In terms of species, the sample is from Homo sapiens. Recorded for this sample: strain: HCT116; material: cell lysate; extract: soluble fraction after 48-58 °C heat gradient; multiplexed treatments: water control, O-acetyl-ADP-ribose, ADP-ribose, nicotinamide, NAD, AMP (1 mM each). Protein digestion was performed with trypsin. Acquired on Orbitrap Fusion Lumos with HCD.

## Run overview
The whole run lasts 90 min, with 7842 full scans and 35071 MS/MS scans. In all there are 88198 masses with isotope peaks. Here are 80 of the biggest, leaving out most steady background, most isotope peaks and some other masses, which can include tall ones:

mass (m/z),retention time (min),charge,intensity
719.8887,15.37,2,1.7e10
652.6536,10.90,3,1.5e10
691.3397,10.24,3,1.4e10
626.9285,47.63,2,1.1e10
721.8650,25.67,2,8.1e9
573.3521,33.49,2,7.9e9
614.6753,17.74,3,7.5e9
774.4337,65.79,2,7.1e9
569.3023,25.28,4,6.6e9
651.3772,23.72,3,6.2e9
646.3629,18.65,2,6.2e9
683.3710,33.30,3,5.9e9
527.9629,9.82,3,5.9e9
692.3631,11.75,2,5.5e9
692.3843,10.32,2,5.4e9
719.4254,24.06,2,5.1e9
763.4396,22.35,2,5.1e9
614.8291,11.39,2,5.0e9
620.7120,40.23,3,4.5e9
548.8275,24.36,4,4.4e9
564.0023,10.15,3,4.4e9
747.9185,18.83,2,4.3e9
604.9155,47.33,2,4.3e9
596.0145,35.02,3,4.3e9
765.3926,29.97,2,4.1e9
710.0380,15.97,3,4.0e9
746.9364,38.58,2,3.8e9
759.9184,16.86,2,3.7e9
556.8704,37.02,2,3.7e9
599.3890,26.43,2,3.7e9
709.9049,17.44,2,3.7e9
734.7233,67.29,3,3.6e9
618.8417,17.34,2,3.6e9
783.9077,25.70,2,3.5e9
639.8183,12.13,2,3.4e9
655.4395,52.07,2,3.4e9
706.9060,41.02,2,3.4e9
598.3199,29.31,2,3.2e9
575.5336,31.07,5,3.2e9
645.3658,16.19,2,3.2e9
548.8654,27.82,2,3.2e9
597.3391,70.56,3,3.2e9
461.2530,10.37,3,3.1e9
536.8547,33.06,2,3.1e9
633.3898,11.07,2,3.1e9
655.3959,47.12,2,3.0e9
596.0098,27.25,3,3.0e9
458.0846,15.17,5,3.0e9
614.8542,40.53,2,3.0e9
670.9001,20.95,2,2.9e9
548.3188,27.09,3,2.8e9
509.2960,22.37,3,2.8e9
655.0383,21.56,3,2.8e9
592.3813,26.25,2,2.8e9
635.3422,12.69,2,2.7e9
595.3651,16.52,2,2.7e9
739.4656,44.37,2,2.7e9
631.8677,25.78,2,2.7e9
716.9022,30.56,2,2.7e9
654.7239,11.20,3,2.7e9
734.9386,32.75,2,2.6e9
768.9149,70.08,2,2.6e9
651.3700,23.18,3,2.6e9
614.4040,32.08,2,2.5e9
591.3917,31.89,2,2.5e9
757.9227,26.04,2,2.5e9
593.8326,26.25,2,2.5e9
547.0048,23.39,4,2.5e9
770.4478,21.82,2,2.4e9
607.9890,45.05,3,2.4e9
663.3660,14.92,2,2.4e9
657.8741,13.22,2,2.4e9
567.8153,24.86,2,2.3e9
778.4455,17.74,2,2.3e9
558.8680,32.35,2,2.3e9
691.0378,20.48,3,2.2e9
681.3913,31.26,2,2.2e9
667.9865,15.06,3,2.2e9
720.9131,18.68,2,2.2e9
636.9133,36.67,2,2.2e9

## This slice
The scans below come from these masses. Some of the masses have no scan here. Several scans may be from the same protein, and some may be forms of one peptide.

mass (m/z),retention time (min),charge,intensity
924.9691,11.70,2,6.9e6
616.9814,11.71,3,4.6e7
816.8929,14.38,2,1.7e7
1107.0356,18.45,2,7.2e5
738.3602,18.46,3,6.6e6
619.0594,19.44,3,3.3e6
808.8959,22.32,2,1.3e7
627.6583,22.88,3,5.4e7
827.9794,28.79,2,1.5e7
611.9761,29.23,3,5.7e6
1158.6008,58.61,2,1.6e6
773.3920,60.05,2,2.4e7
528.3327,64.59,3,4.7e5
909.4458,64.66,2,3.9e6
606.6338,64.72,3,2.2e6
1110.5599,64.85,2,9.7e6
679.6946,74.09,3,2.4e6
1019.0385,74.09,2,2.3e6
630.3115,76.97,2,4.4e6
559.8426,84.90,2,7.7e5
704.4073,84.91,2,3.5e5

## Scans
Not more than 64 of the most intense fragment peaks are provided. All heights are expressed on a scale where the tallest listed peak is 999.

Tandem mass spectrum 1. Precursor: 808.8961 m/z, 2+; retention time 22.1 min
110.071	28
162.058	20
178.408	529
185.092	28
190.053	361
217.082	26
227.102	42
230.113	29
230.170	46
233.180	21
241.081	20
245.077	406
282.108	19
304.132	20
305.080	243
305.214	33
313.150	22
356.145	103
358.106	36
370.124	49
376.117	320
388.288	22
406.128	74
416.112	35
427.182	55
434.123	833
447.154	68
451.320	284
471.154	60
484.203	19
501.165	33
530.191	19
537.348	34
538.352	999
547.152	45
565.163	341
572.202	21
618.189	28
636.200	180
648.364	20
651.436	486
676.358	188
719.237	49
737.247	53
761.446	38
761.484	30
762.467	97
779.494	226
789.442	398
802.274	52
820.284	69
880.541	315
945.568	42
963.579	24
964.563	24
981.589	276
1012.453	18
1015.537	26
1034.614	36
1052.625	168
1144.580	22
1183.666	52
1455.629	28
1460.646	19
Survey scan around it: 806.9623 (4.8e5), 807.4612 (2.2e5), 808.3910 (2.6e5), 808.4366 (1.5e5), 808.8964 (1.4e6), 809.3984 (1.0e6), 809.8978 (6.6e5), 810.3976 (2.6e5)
What each peak is:
* 451.32 = y1
* 538.35 = y2
* 651.44 = y3
* 779.49 = y4
* 880.54 = y5
* 981.59 = y6
* 1052.63 = y7
* 1183.67 = y8
* 190.05 = b1
* 305.08 = b2
* 434.12 = b3
* 565.16 = b4
* 636.20 = b5
* 737.25 = b6
* 761.48 = y4-H2O
* 762.47 = y4-NH3
* 963.58 = y6-H2O
* 964.56 = y6-NH3
* 1034.61 = y7-H2O
* 241.08 = b2-CH4SO
* 370.12 = b3-CH4SO
* 416.11 = b3-H2O
* 501.17 = b4-CH4SO
* 547.15 = b4-H2O
* 572.20 = b5-CH4SO
* 618.19 = b5-H2O
* 719.24 = b6-H2O
* 820.28 = b7-H2O
* 162.06 = a1
* 406.13 = a3
* 217.08 = int DE-CO
* 230.11 = int TQ
* 245.08 = int DE
* 304.13 = int MAT
* 358.11 = int DEM-H2O
* 376.12 = int DEM
* 447.15 = int DEMA
* 305.21 = cleaved tag
Best hit: [Acetyl]-M[Oxidation]DEMATTQISK[TMTpro] (prob. 99%)

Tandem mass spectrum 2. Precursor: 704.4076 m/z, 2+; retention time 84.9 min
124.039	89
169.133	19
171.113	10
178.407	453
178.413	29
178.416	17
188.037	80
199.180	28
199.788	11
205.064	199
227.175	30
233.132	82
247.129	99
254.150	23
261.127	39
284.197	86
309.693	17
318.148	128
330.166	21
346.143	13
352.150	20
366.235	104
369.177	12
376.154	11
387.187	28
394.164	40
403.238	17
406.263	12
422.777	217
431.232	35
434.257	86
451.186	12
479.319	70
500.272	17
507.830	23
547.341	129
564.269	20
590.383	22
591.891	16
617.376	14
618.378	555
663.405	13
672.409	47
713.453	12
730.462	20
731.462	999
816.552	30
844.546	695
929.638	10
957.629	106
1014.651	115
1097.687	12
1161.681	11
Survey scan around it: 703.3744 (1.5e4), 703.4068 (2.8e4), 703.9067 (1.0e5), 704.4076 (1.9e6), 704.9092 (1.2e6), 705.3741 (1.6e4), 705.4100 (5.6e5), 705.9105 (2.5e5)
What each peak is:
* 247.13 = y2
* 394.16 = y3
* 451.19 = y4
* 564.27 = y5
* 434.26 = b1
* 547.34 = b2
* 618.38 = b3
* 731.46 = b4
* 844.55 = b5
* 957.63 = b6
* 1014.65 = b7
* 1161.68 = b8
* 330.17 = y3-CH4SO
* 376.15 = y3-H2O
* 387.19 = y4-CH4SO
* 500.27 = y5-CH4SO
* 713.45 = b4-H2O
* 1097.69 = b8-CH4SO
* 406.26 = a1
* 590.38 = a3
* 816.55 = a5
* 929.64 = a6
* 672.41 = precursor-CH4SO++
* 171.11 = int LG
* 199.18 = int IL-CO
* 205.06 = int GM[Oxidation]
* 227.18 = int IL
* 233.13 = int M[Oxidation]L-CO
* 261.13 = int M[Oxidation]L
* 284.20 = int LLG
* 318.15 = int LGM[Oxidation]
* 431.23 = int LLGM[Oxidation]
Best hit: [TMTpro]-ELAILLGM[Oxidation]LD (prob. 99%)

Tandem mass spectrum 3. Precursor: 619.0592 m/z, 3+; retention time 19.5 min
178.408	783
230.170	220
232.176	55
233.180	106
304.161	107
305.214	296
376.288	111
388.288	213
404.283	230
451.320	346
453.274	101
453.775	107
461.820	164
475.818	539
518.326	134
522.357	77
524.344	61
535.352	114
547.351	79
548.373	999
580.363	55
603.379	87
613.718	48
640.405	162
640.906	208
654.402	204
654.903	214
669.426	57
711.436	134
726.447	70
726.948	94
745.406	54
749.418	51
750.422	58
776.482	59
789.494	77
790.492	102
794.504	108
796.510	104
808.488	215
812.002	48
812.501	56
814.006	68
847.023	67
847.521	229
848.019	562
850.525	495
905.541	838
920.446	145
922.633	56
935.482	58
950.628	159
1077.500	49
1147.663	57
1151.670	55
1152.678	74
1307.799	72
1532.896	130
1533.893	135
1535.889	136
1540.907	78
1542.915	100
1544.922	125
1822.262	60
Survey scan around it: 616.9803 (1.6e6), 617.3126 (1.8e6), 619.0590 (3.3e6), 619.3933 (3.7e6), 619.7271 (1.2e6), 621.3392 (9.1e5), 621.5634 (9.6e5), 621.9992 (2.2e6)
What each peak is:
* 451.32 = y1
* 548.37 = y2
* 711.44 = y3
* 808.49 = y4
* 905.54 = y5
* 453.27 = y5++
* 669.43 = y6++
* 726.45 = y7++
* 404.28 = b1
* 518.33 = b2
* 950.63 = b3
* 475.82 = b3++
* 524.34 = b4++
* 1307.80 = b6
* 654.40 = b6++
* 376.29 = a1
* 922.63 = a3
* 305.21 = cleaved tag
* 453.78 = y5++ isotope
* 654.90 = b6++ isotope
* 726.95 = y7++ isotope
Best hit: [TMTpro]-VNK[TMTpro]PPYPK[TMTpro] (prob. 99%)

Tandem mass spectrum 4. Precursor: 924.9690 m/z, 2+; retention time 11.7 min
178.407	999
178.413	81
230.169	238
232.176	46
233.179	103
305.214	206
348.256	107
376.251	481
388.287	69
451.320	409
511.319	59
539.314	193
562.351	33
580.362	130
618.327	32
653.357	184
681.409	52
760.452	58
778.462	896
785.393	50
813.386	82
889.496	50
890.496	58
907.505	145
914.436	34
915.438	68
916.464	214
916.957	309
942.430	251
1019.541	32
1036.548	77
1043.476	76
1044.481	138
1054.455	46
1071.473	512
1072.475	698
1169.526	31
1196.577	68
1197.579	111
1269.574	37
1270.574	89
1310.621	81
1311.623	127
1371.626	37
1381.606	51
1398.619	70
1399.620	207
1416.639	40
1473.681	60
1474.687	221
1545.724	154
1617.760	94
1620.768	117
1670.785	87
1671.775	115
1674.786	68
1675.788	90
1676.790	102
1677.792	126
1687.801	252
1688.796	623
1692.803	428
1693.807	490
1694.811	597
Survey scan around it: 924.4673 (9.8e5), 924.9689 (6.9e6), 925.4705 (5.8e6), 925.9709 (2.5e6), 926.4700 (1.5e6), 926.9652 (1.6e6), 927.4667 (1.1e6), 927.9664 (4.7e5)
What each peak is:
* 451.32 = y1
* 580.36 = y2
* 681.41 = y3
* 778.46 = y4
* 907.51 = y5
* 1036.55 = y6
* 1196.58 = y7
* 1310.62 = y8
* 1473.68 = y9
* 376.25 = b1
* 539.31 = b2
* 653.36 = b3
* 813.39 = b4
* 942.43 = b5
* 1071.47 = b6
* 1269.57 = b8
* 1398.62 = b9
* 562.35 = y2-H2O
* 760.45 = y4-H2O
* 889.50 = y5-H2O
* 1054.46 = b6-NH3
* 348.26 = a1
* 511.32 = a2
* 785.39 = a4
* 914.44 = a5
* 1043.48 = a6
* 305.21 = cleaved tag
* 1311.62 = y8 isotope
Best hit: [TMTpro]-AYNC[Carbamidomethyl]EEPTEK[TMTpro] (prob. 99%)

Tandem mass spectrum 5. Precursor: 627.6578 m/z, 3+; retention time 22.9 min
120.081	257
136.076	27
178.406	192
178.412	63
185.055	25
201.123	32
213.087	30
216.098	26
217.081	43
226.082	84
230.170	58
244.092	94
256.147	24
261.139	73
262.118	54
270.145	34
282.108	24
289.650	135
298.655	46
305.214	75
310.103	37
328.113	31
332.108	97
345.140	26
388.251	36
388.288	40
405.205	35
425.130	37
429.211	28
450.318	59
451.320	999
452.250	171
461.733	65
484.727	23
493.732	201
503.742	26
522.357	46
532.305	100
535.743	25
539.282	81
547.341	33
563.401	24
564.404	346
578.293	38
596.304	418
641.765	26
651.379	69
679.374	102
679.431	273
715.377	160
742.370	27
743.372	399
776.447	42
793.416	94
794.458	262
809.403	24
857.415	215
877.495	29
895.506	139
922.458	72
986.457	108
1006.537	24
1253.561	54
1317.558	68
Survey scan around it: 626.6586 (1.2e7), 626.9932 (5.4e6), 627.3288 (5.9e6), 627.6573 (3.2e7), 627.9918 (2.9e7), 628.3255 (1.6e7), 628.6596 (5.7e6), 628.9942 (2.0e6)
What each peak is:
* 451.32 = y1
* 564.40 = y2
* 679.43 = y3
* 794.46 = y4
* 895.51 = y5
* 452.25 = b1
* 539.28 = b2
* 596.30 = b3
* 743.37 = b4
* 857.42 = b5
* 986.46 = b6
* 1317.56 = b9
* 776.45 = y4-H2O
* 877.50 = y5-H2O
* 1006.54 = y6-H2O
* 532.31 = b3-CH4SO
* 578.29 = b3-H2O
* 679.37 = b4-CH4SO
* 793.42 = b5-CH4SO
* 922.46 = b6-CH4SO
* 1253.56 = b9-CH4SO
* 715.38 = a4
* 216.10 = int NE-CO
* 217.08 = int TD
* 226.08 = int NE-H2O
* 244.09 = int NE
* 262.12 = int FN
* 332.11 = int TDD
* 345.14 = int NET
* 120.08 = imm F
* 305.21 = cleaved tag
Best hit: [TMTpro]-M[Oxidation]SGFNETDDLK[TMTpro] (prob. 99%)

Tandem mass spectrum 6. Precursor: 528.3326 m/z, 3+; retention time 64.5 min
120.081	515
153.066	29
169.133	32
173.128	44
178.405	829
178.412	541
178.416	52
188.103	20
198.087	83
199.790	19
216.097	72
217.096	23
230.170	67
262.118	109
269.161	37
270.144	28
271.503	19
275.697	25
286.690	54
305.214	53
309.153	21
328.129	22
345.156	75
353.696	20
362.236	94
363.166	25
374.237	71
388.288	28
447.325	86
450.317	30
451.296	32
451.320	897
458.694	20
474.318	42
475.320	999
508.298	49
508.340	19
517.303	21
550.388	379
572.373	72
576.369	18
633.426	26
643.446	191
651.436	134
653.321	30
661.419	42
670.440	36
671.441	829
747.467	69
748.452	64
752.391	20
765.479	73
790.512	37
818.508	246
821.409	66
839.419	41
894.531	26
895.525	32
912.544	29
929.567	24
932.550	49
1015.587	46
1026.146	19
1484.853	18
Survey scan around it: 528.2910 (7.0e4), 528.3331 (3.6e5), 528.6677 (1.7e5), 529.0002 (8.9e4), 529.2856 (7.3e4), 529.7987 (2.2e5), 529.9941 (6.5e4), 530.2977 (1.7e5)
What each peak is:
* 451.32 = y1
* 550.39 = y2
* 275.70 = y2++
* 651.44 = y3
* 765.48 = y4
* 912.54 = y5
* 362.24 = b1
* 475.32 = b2
* 572.37 = b3
* 671.44 = b4
* 818.51 = b5
* 932.55 = b6
* 633.43 = y3-H2O
* 747.47 = y4-H2O
* 748.45 = y4-NH3
* 374.24 = y4-H2O++
* 894.53 = y5-H2O
* 895.53 = y5-NH3
* 1015.59 = b7-H2O
* 447.33 = a2
* 643.45 = a4
* 790.51 = a5
* 188.10 = int NT-CO
* 198.09 = int NT-H2O
* 216.10 = int NT
* 262.12 = int FN
* 345.16 = int FNT-H2O
* 363.17 = int FNT
* 120.08 = imm F
* 305.21 = cleaved tag
Best hit: [TMTpro]-GLPVFNTVK[TMTpro] (prob. 99%)

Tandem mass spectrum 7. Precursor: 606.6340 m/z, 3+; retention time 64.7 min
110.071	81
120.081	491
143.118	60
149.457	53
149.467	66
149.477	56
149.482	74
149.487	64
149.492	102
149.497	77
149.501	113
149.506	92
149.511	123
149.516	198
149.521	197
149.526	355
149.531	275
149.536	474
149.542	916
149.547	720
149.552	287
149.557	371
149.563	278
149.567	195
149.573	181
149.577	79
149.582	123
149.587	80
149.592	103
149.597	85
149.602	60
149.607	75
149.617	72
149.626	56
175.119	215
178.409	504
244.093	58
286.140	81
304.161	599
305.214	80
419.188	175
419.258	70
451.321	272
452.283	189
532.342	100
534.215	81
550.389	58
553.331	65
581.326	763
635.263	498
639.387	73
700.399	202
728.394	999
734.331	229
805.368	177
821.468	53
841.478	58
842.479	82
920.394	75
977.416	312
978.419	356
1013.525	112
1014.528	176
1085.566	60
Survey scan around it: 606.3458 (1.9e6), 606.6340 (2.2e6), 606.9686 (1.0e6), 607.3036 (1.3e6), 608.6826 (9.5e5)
What each peak is:
* 175.12 = y1
* 304.16 = y2
* 419.19 = y3
* 534.22 = y4
* 635.26 = y5
* 734.33 = y6
* 805.37 = y7
* 920.39 = y8
* 977.42 = y9
* 452.28 = b1
* 581.33 = b2
* 728.39 = b3
* 841.48 = b4
* 1013.53 = b6
* 553.33 = a2
* 700.40 = a3
* 244.09 = int GDA
* 286.14 = int IGD
* 120.08 = imm F
* 305.21 = cleaved tag
* 978.42 = y9 isotope
Best hit: [TMTpro]-FEFIGDAVTDDER (prob. 99%)

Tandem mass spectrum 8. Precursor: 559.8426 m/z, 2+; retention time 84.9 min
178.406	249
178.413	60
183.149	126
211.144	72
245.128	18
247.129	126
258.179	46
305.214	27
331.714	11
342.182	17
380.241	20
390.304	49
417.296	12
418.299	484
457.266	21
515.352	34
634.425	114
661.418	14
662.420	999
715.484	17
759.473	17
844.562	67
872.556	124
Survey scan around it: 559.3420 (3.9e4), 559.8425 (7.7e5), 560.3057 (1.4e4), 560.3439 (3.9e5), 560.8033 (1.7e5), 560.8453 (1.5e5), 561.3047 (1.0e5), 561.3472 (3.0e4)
What each peak is:
* 247.13 = y2
* 457.27 = y4
* 418.30 = b1
* 515.35 = b2
* 662.42 = b3
* 759.47 = b4
* 872.56 = b5
* 390.30 = a1
* 634.43 = a3
* 844.56 = a5
* 183.15 = int PI-CO
* 211.14 = int PI
* 245.13 = int PF
* 342.18 = int PFP
* 305.21 = cleaved tag
Best hit: [TMTpro]-LPFPIID (prob. 98%)

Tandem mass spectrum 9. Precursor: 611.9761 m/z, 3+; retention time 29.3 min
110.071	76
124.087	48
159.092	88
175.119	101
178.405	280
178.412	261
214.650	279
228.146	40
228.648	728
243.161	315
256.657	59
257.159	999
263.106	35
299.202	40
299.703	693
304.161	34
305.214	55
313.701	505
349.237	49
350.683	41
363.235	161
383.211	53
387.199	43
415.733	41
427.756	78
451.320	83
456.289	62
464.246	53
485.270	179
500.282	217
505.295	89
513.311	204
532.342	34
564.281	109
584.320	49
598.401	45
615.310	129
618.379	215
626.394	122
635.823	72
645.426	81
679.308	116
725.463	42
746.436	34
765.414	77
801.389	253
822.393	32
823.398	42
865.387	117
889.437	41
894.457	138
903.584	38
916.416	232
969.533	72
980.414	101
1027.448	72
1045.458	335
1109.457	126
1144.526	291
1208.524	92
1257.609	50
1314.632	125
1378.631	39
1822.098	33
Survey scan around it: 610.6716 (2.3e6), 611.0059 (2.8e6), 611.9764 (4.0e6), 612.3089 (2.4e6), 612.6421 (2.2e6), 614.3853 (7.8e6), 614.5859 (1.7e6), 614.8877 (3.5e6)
What each peak is:
* 175.12 = y1
* 304.16 = y2
* 564.28 = y4
* 679.31 = y5
* 865.39 = y6
* 980.41 = y7
* 1109.46 = y8
* 725.46 = b4
* 363.24 = b4++
* 427.76 = b5++
* 969.53 = b6
* 485.27 = b6++
* 635.82 = b8++
* 387.20 = y3-CH4SO
* 500.28 = y4-CH4SO
* 615.31 = y5-CH4SO
* 801.39 = y6-CH4SO
* 916.42 = y7-CH4SO
* 1045.46 = y8-CH4SO
* 110.07 = imm H
* 159.09 = imm W
* 305.21 = cleaved tag
Best hit: [TMTpro]-HGIIEDWDLM[Oxidation]ER (prob. 99%)

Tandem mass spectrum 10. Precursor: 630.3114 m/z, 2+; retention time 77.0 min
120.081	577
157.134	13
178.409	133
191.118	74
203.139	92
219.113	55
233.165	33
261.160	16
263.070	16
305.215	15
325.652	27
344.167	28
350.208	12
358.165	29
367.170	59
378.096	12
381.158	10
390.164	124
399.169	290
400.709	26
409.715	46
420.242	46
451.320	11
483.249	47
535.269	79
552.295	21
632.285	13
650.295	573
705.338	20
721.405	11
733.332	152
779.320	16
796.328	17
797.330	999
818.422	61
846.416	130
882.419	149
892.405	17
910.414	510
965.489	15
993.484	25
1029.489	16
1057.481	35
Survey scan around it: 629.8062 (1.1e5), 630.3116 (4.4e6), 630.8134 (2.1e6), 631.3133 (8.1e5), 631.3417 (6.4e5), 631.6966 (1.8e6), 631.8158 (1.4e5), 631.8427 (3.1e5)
What each peak is:
* 203.14 = y2
* 350.21 = y3
* 420.24 = b1
* 535.27 = b2
* 650.30 = b3
* 797.33 = b4
* 910.41 = b5
* 1057.48 = b6
* 632.29 = b3-H2O
* 733.33 = b4-CH4SO
* 779.32 = b4-H2O
* 846.42 = b5-CH4SO
* 892.41 = b5-H2O
* 993.48 = b6-CH4SO
* 882.42 = a5
* 1029.49 = a6
* 191.12 = int FA-CO
* 219.11 = int FA
* 233.17 = int LF-CO
* 261.16 = int LF
* 263.07 = int DM[Oxidation]
* 378.10 = int DDM[Oxidation]
* 120.08 = imm F
* 305.22 = cleaved tag
Best hit: [TMTpro]-DDDM[Oxidation]LFAL (prob. 99%)

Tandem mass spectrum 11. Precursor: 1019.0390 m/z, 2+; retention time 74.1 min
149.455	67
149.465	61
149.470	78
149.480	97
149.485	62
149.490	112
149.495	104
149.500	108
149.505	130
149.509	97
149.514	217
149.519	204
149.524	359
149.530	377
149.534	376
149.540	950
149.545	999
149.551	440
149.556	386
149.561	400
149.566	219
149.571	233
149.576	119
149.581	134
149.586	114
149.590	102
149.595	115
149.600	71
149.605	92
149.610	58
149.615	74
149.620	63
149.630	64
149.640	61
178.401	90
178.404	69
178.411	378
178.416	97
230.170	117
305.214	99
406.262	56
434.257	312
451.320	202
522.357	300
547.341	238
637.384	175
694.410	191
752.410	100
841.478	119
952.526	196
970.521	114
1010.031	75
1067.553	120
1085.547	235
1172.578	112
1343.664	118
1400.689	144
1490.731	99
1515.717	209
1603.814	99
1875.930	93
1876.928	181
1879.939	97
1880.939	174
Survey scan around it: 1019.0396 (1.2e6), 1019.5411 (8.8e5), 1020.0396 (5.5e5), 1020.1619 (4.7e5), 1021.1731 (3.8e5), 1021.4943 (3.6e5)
What each peak is:
* 451.32 = y1
* 522.36 = y2
* 637.38 = y3
* 752.41 = y4
* 952.53 = y6
* 1067.55 = y7
* 1343.66 = y9
* 1490.73 = y10
* 1603.81 = y11
* 434.26 = b1
* 547.34 = b2
* 694.41 = b3
* 841.48 = b4
* 970.52 = b5
* 1085.55 = b6
* 1172.58 = b7
* 1400.69 = b9
* 1515.72 = b10
* 406.26 = a1
* 1010.03 = precursor-H2O++
* 305.21 = cleaved tag
Best hit: [TMTpro]-ELFFEDSIDDAK[TMTpro] (prob. 99%)

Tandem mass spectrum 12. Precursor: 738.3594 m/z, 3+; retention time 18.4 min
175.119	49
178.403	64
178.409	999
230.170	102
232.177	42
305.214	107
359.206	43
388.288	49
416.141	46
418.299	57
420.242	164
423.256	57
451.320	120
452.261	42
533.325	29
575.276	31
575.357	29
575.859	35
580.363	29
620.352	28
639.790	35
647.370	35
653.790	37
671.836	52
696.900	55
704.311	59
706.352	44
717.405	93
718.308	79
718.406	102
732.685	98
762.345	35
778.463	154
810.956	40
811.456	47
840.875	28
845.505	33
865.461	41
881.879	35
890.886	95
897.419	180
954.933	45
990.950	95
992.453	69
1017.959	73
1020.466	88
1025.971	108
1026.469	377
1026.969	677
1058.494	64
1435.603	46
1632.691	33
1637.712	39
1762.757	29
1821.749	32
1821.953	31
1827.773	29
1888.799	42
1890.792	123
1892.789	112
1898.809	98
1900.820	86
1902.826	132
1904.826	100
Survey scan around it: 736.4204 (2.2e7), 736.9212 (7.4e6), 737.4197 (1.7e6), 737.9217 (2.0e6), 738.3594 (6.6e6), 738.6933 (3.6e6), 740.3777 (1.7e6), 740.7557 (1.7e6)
Against scan 4, this peptide measures about 364.13 Da heavier. The peaks in common include that scan's y1, y2 and y4. Shifted by that mass: that scan's b6 to 1435.60 (b9 here), b9 to 1762.76 (b12 here).
What each peak is:
* 451.32 = y1
* 580.36 = y2
* 778.46 = y4
* 840.88 = y11++
* 897.42 = y12++
* 420.24 = b1
* 533.33 = b2
* 647.37 = b3
* 718.41 = b4
* 1435.60 = b9
* 1762.76 = b12
* 732.69 = precursor-NH3+++
* 305.21 = cleaved tag
Best hit: [TMTpro]-DINAYNC[Carbamidomethyl]EEPTEK[TMTpro], carrying a sodium ion in place of a proton (+21.982 Da) at an undetermined site (prob. 90%)

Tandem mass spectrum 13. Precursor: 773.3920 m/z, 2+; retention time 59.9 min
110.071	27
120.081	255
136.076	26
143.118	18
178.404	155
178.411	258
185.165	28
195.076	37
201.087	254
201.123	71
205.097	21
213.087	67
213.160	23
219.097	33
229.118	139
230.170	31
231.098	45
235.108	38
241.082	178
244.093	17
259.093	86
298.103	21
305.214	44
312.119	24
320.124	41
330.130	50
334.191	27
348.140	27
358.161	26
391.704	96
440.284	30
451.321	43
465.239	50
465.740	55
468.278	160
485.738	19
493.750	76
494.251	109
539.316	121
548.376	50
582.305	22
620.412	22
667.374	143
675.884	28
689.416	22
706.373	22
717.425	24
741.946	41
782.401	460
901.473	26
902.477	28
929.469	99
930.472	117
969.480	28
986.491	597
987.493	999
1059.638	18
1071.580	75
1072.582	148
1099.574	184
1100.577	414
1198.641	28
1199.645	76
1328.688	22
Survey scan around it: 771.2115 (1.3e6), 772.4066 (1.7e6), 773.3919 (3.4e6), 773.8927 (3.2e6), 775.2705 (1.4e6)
What each peak is:
* 219.10 = y2
* 348.14 = y3
* 468.28 = b1
* 539.32 = b2
* 667.37 = b3
* 782.40 = b4
* 929.47 = b5
* 986.49 = b6
* 1099.57 = b7
* 1198.64 = b8
* 201.09 = y2-H2O
* 330.13 = y3-H2O
* 440.28 = a1
* 901.47 = a5
* 1071.58 = a7
* 320.12 = int DFG
* 358.16 = int VEE
* 120.08 = imm F
* 136.08 = imm Y
* 305.21 = cleaved tag
* 902.48 = a5 isotope
* 930.47 = b5 isotope
Best hit: [TMTpro]-YAQDFGLVEEA (prob. 99%)

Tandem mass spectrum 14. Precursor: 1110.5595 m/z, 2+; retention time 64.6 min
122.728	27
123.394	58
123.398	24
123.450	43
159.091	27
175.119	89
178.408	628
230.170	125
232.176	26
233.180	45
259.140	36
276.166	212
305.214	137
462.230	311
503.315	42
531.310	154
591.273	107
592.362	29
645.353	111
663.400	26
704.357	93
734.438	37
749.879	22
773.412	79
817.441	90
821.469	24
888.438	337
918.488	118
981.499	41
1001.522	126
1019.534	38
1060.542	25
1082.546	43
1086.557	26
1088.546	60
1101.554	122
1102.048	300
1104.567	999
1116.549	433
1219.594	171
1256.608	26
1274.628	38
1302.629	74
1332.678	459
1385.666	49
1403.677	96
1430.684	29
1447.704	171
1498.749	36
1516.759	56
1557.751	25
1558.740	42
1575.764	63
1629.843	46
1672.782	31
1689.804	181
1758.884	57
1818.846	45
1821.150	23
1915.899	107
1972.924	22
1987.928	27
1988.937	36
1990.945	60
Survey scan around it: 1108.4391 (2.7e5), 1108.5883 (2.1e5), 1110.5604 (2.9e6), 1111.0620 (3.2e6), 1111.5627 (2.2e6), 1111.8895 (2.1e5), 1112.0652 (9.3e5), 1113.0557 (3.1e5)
What each peak is:
* 175.12 = y1
* 276.17 = y2
* 462.23 = y4
* 591.27 = y5
* 704.36 = y6
* 817.44 = y7
* 918.49 = y8
* 1104.57 = y9
* 1219.59 = y10
* 1332.68 = y11
* 1447.70 = y12
* 1575.76 = y13
* 1689.80 = y14
* 1818.85 = y15
* 531.31 = b2
* 645.35 = b3
* 773.41 = b4
* 888.44 = b5
* 1001.52 = b6
* 1116.55 = b7
* 1302.63 = b8
* 1403.68 = b9
* 1516.76 = b10
* 1629.84 = b11
* 1758.88 = b12
* 259.14 = y2-NH3
* 1086.56 = y9-H2O
* 1430.68 = y12-NH3
* 1557.75 = y13-H2O
* 1558.74 = y13-NH3
* 1672.78 = y14-NH3
* 1385.67 = b9-H2O
* 1498.75 = b10-H2O
* 503.32 = a2
* 1274.63 = a8
* 1101.55 = precursor-H2O++
* 1102.05 = precursor-NH3++
* 159.09 = imm W
* 305.21 = cleaved tag
Best hit: [TMTpro]-PENQDIDWTLLEGETR (prob. 99%)

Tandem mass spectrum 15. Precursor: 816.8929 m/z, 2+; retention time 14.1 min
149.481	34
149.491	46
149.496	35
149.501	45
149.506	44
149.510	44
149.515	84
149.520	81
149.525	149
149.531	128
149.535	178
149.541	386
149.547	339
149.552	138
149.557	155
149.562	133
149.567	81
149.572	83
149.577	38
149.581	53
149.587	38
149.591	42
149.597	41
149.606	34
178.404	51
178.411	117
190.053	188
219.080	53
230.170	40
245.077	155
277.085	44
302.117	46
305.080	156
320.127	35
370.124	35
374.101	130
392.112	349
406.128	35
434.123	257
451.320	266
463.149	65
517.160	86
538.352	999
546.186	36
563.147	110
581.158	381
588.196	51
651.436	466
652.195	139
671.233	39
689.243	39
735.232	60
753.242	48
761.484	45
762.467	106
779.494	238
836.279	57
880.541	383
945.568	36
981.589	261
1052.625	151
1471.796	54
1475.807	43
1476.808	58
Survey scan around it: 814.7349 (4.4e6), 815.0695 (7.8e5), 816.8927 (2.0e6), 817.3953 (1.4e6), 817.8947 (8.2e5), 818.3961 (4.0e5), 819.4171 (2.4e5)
Relative to scan 1, this peptide measures about 15.99 Da heavier. Recurring here: that scan's b3, y1, y2, y3, y4, y5, y6 and y7. Shifted by that mass: that scan's b4 to 581.16, b5 to 652.20, b6 to 753.24.
What each peak is:
* 451.32 = y1
* 538.35 = y2
* 651.44 = y3
* 779.49 = y4
* 880.54 = y5
* 981.59 = y6
* 1052.63 = y7
* 190.05 = b1
* 305.08 = b2
* 434.12 = b3
* 581.16 = b4
* 652.20 = b5
* 753.24 = b6
* 761.48 = y4-H2O
* 762.47 = y4-NH3
* 370.12 = b3-CH4SO
* 517.16 = b4-CH4SO
* 563.15 = b4-H2O
* 588.20 = b5-CH4SO
* 689.24 = b6-CH4SO
* 735.23 = b6-H2O
* 836.28 = b7-H2O
* 277.09 = a2
* 406.13 = a3
* 219.08 = int M[Oxidation]A
* 245.08 = int DE
* 302.12 = int M[Oxidation]AT-H2O
* 320.13 = int M[Oxidation]AT
* 374.10 = int DEM[Oxidation]-H2O
* 392.11 = int DEM[Oxidation]
* 463.15 = int DEM[Oxidation]A
Best hit: [Acetyl]-M[Oxidation]DEM[Oxidation]ATTQISK[TMTpro] (prob. 99%)

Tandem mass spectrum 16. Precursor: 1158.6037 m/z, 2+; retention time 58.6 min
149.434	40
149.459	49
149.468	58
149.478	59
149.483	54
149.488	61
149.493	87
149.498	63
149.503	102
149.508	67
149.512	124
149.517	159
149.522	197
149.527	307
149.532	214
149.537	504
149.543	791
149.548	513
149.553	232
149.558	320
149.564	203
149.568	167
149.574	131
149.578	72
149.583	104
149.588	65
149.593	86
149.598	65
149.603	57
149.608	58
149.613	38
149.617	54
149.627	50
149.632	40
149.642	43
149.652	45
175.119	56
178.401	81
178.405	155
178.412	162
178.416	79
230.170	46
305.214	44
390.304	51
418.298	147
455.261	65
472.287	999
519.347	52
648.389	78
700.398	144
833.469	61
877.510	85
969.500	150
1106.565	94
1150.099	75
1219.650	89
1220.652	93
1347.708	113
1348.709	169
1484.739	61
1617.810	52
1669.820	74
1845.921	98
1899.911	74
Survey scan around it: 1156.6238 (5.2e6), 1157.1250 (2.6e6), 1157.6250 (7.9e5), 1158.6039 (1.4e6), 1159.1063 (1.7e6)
What each peak is:
* 175.12 = y1
* 472.29 = y4
* 700.40 = y6
* 969.50 = y9
* 418.30 = b1
* 519.35 = b2
* 648.39 = b3
* 833.47 = b5
* 1106.57 = b8
* 1219.65 = b9
* 1347.71 = b10
* 455.26 = y4-NH3
* 390.30 = a1
* 1150.10 = precursor-NH3++
* 305.21 = cleaved tag
* 1220.65 = b9 isotope
* 1348.71 = b10 isotope
Best hit: [TMTpro]-LTEGQGSEIQPGDLDPLSR (prob. 99%)

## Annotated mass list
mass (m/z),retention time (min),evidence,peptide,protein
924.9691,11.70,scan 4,[TMTpro]-AYNC[Carbamidomethyl]EEPTEK[TMTpro],PRDX6
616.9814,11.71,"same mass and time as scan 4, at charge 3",[TMTpro]-AYNC[Carbamidomethyl]EEPTEK[TMTpro],PRDX6
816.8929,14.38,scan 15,[Acetyl]-M[Oxidation]DEM[Oxidation]ATTQISK[TMTpro],PLS3
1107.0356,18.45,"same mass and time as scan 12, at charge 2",[TMTpro]-DINAYNC[Carbamidomethyl]EEPTEK[TMTpro] + a sodium ion in place of a proton (+21.982 Da) (site open),PRDX6
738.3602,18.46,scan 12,[TMTpro]-DINAYNC[Carbamidomethyl]EEPTEK[TMTpro] with a sodium ion in place of a proton (+21.982 Da) (unlocalised),PRDX6
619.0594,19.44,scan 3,[TMTpro]-VNK[TMTpro]PPYPK[TMTpro],PLS3 (or a close relative)
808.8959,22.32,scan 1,[Acetyl]-M[Oxidation]DEMATTQISK[TMTpro],PLS3
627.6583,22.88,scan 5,[TMTpro]-M[Oxidation]SGFNETDDLK[TMTpro],PLS3
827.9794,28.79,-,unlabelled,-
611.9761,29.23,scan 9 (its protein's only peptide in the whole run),[TMTpro]-HGIIEDWDLM[Oxidation]ER,ACTR3B (rests on one peptide)
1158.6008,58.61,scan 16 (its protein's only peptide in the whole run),[TMTpro]-LTEGQGSEIQPGDLDPLSR,MGA (rests on one peptide)
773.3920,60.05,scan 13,[TMTpro]-YAQDFGLVEEA,CTSC
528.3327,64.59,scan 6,[TMTpro]-GLPVFNTVK[TMTpro],SUCLG1
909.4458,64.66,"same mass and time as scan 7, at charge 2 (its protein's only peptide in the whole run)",[TMTpro]-FEFIGDAVTDDER,ARHGAP10 (rests on one peptide)
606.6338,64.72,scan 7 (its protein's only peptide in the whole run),[TMTpro]-FEFIGDAVTDDER,ARHGAP10 (rests on one peptide)
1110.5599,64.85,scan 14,[TMTpro]-PENQDIDWTLLEGETR,PLS3
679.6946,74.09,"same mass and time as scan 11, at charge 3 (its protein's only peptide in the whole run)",[TMTpro]-ELFFEDSIDDAK[TMTpro],CNOT8 (rests on one peptide)
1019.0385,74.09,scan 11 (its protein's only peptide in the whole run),[TMTpro]-ELFFEDSIDDAK[TMTpro],CNOT8 (rests on one peptide)
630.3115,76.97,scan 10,[TMTpro]-DDDM[Oxidation]LFAL,TOM1
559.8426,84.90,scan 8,[TMTpro]-LPFPIID,PRDX6
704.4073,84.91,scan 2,[TMTpro]-ELAILLGM[Oxidation]LD,PRDX6

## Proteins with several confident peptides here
- Scans 1, 3, 5, 14 and 15: 4 peptides of Plastin-3 (PLS3, P13797). These scans cover residues 1-11, 325-335, 383-398 and 445-452 of its 630 residues. 1 of the peptides could also come from a close relative.
- Scans 2, 4, 8 and 12: 4 peptides of Peroxiredoxin-6 (PRDX6, P30041). These scans cover residues 85-104 and 109-118 of its 224 residues.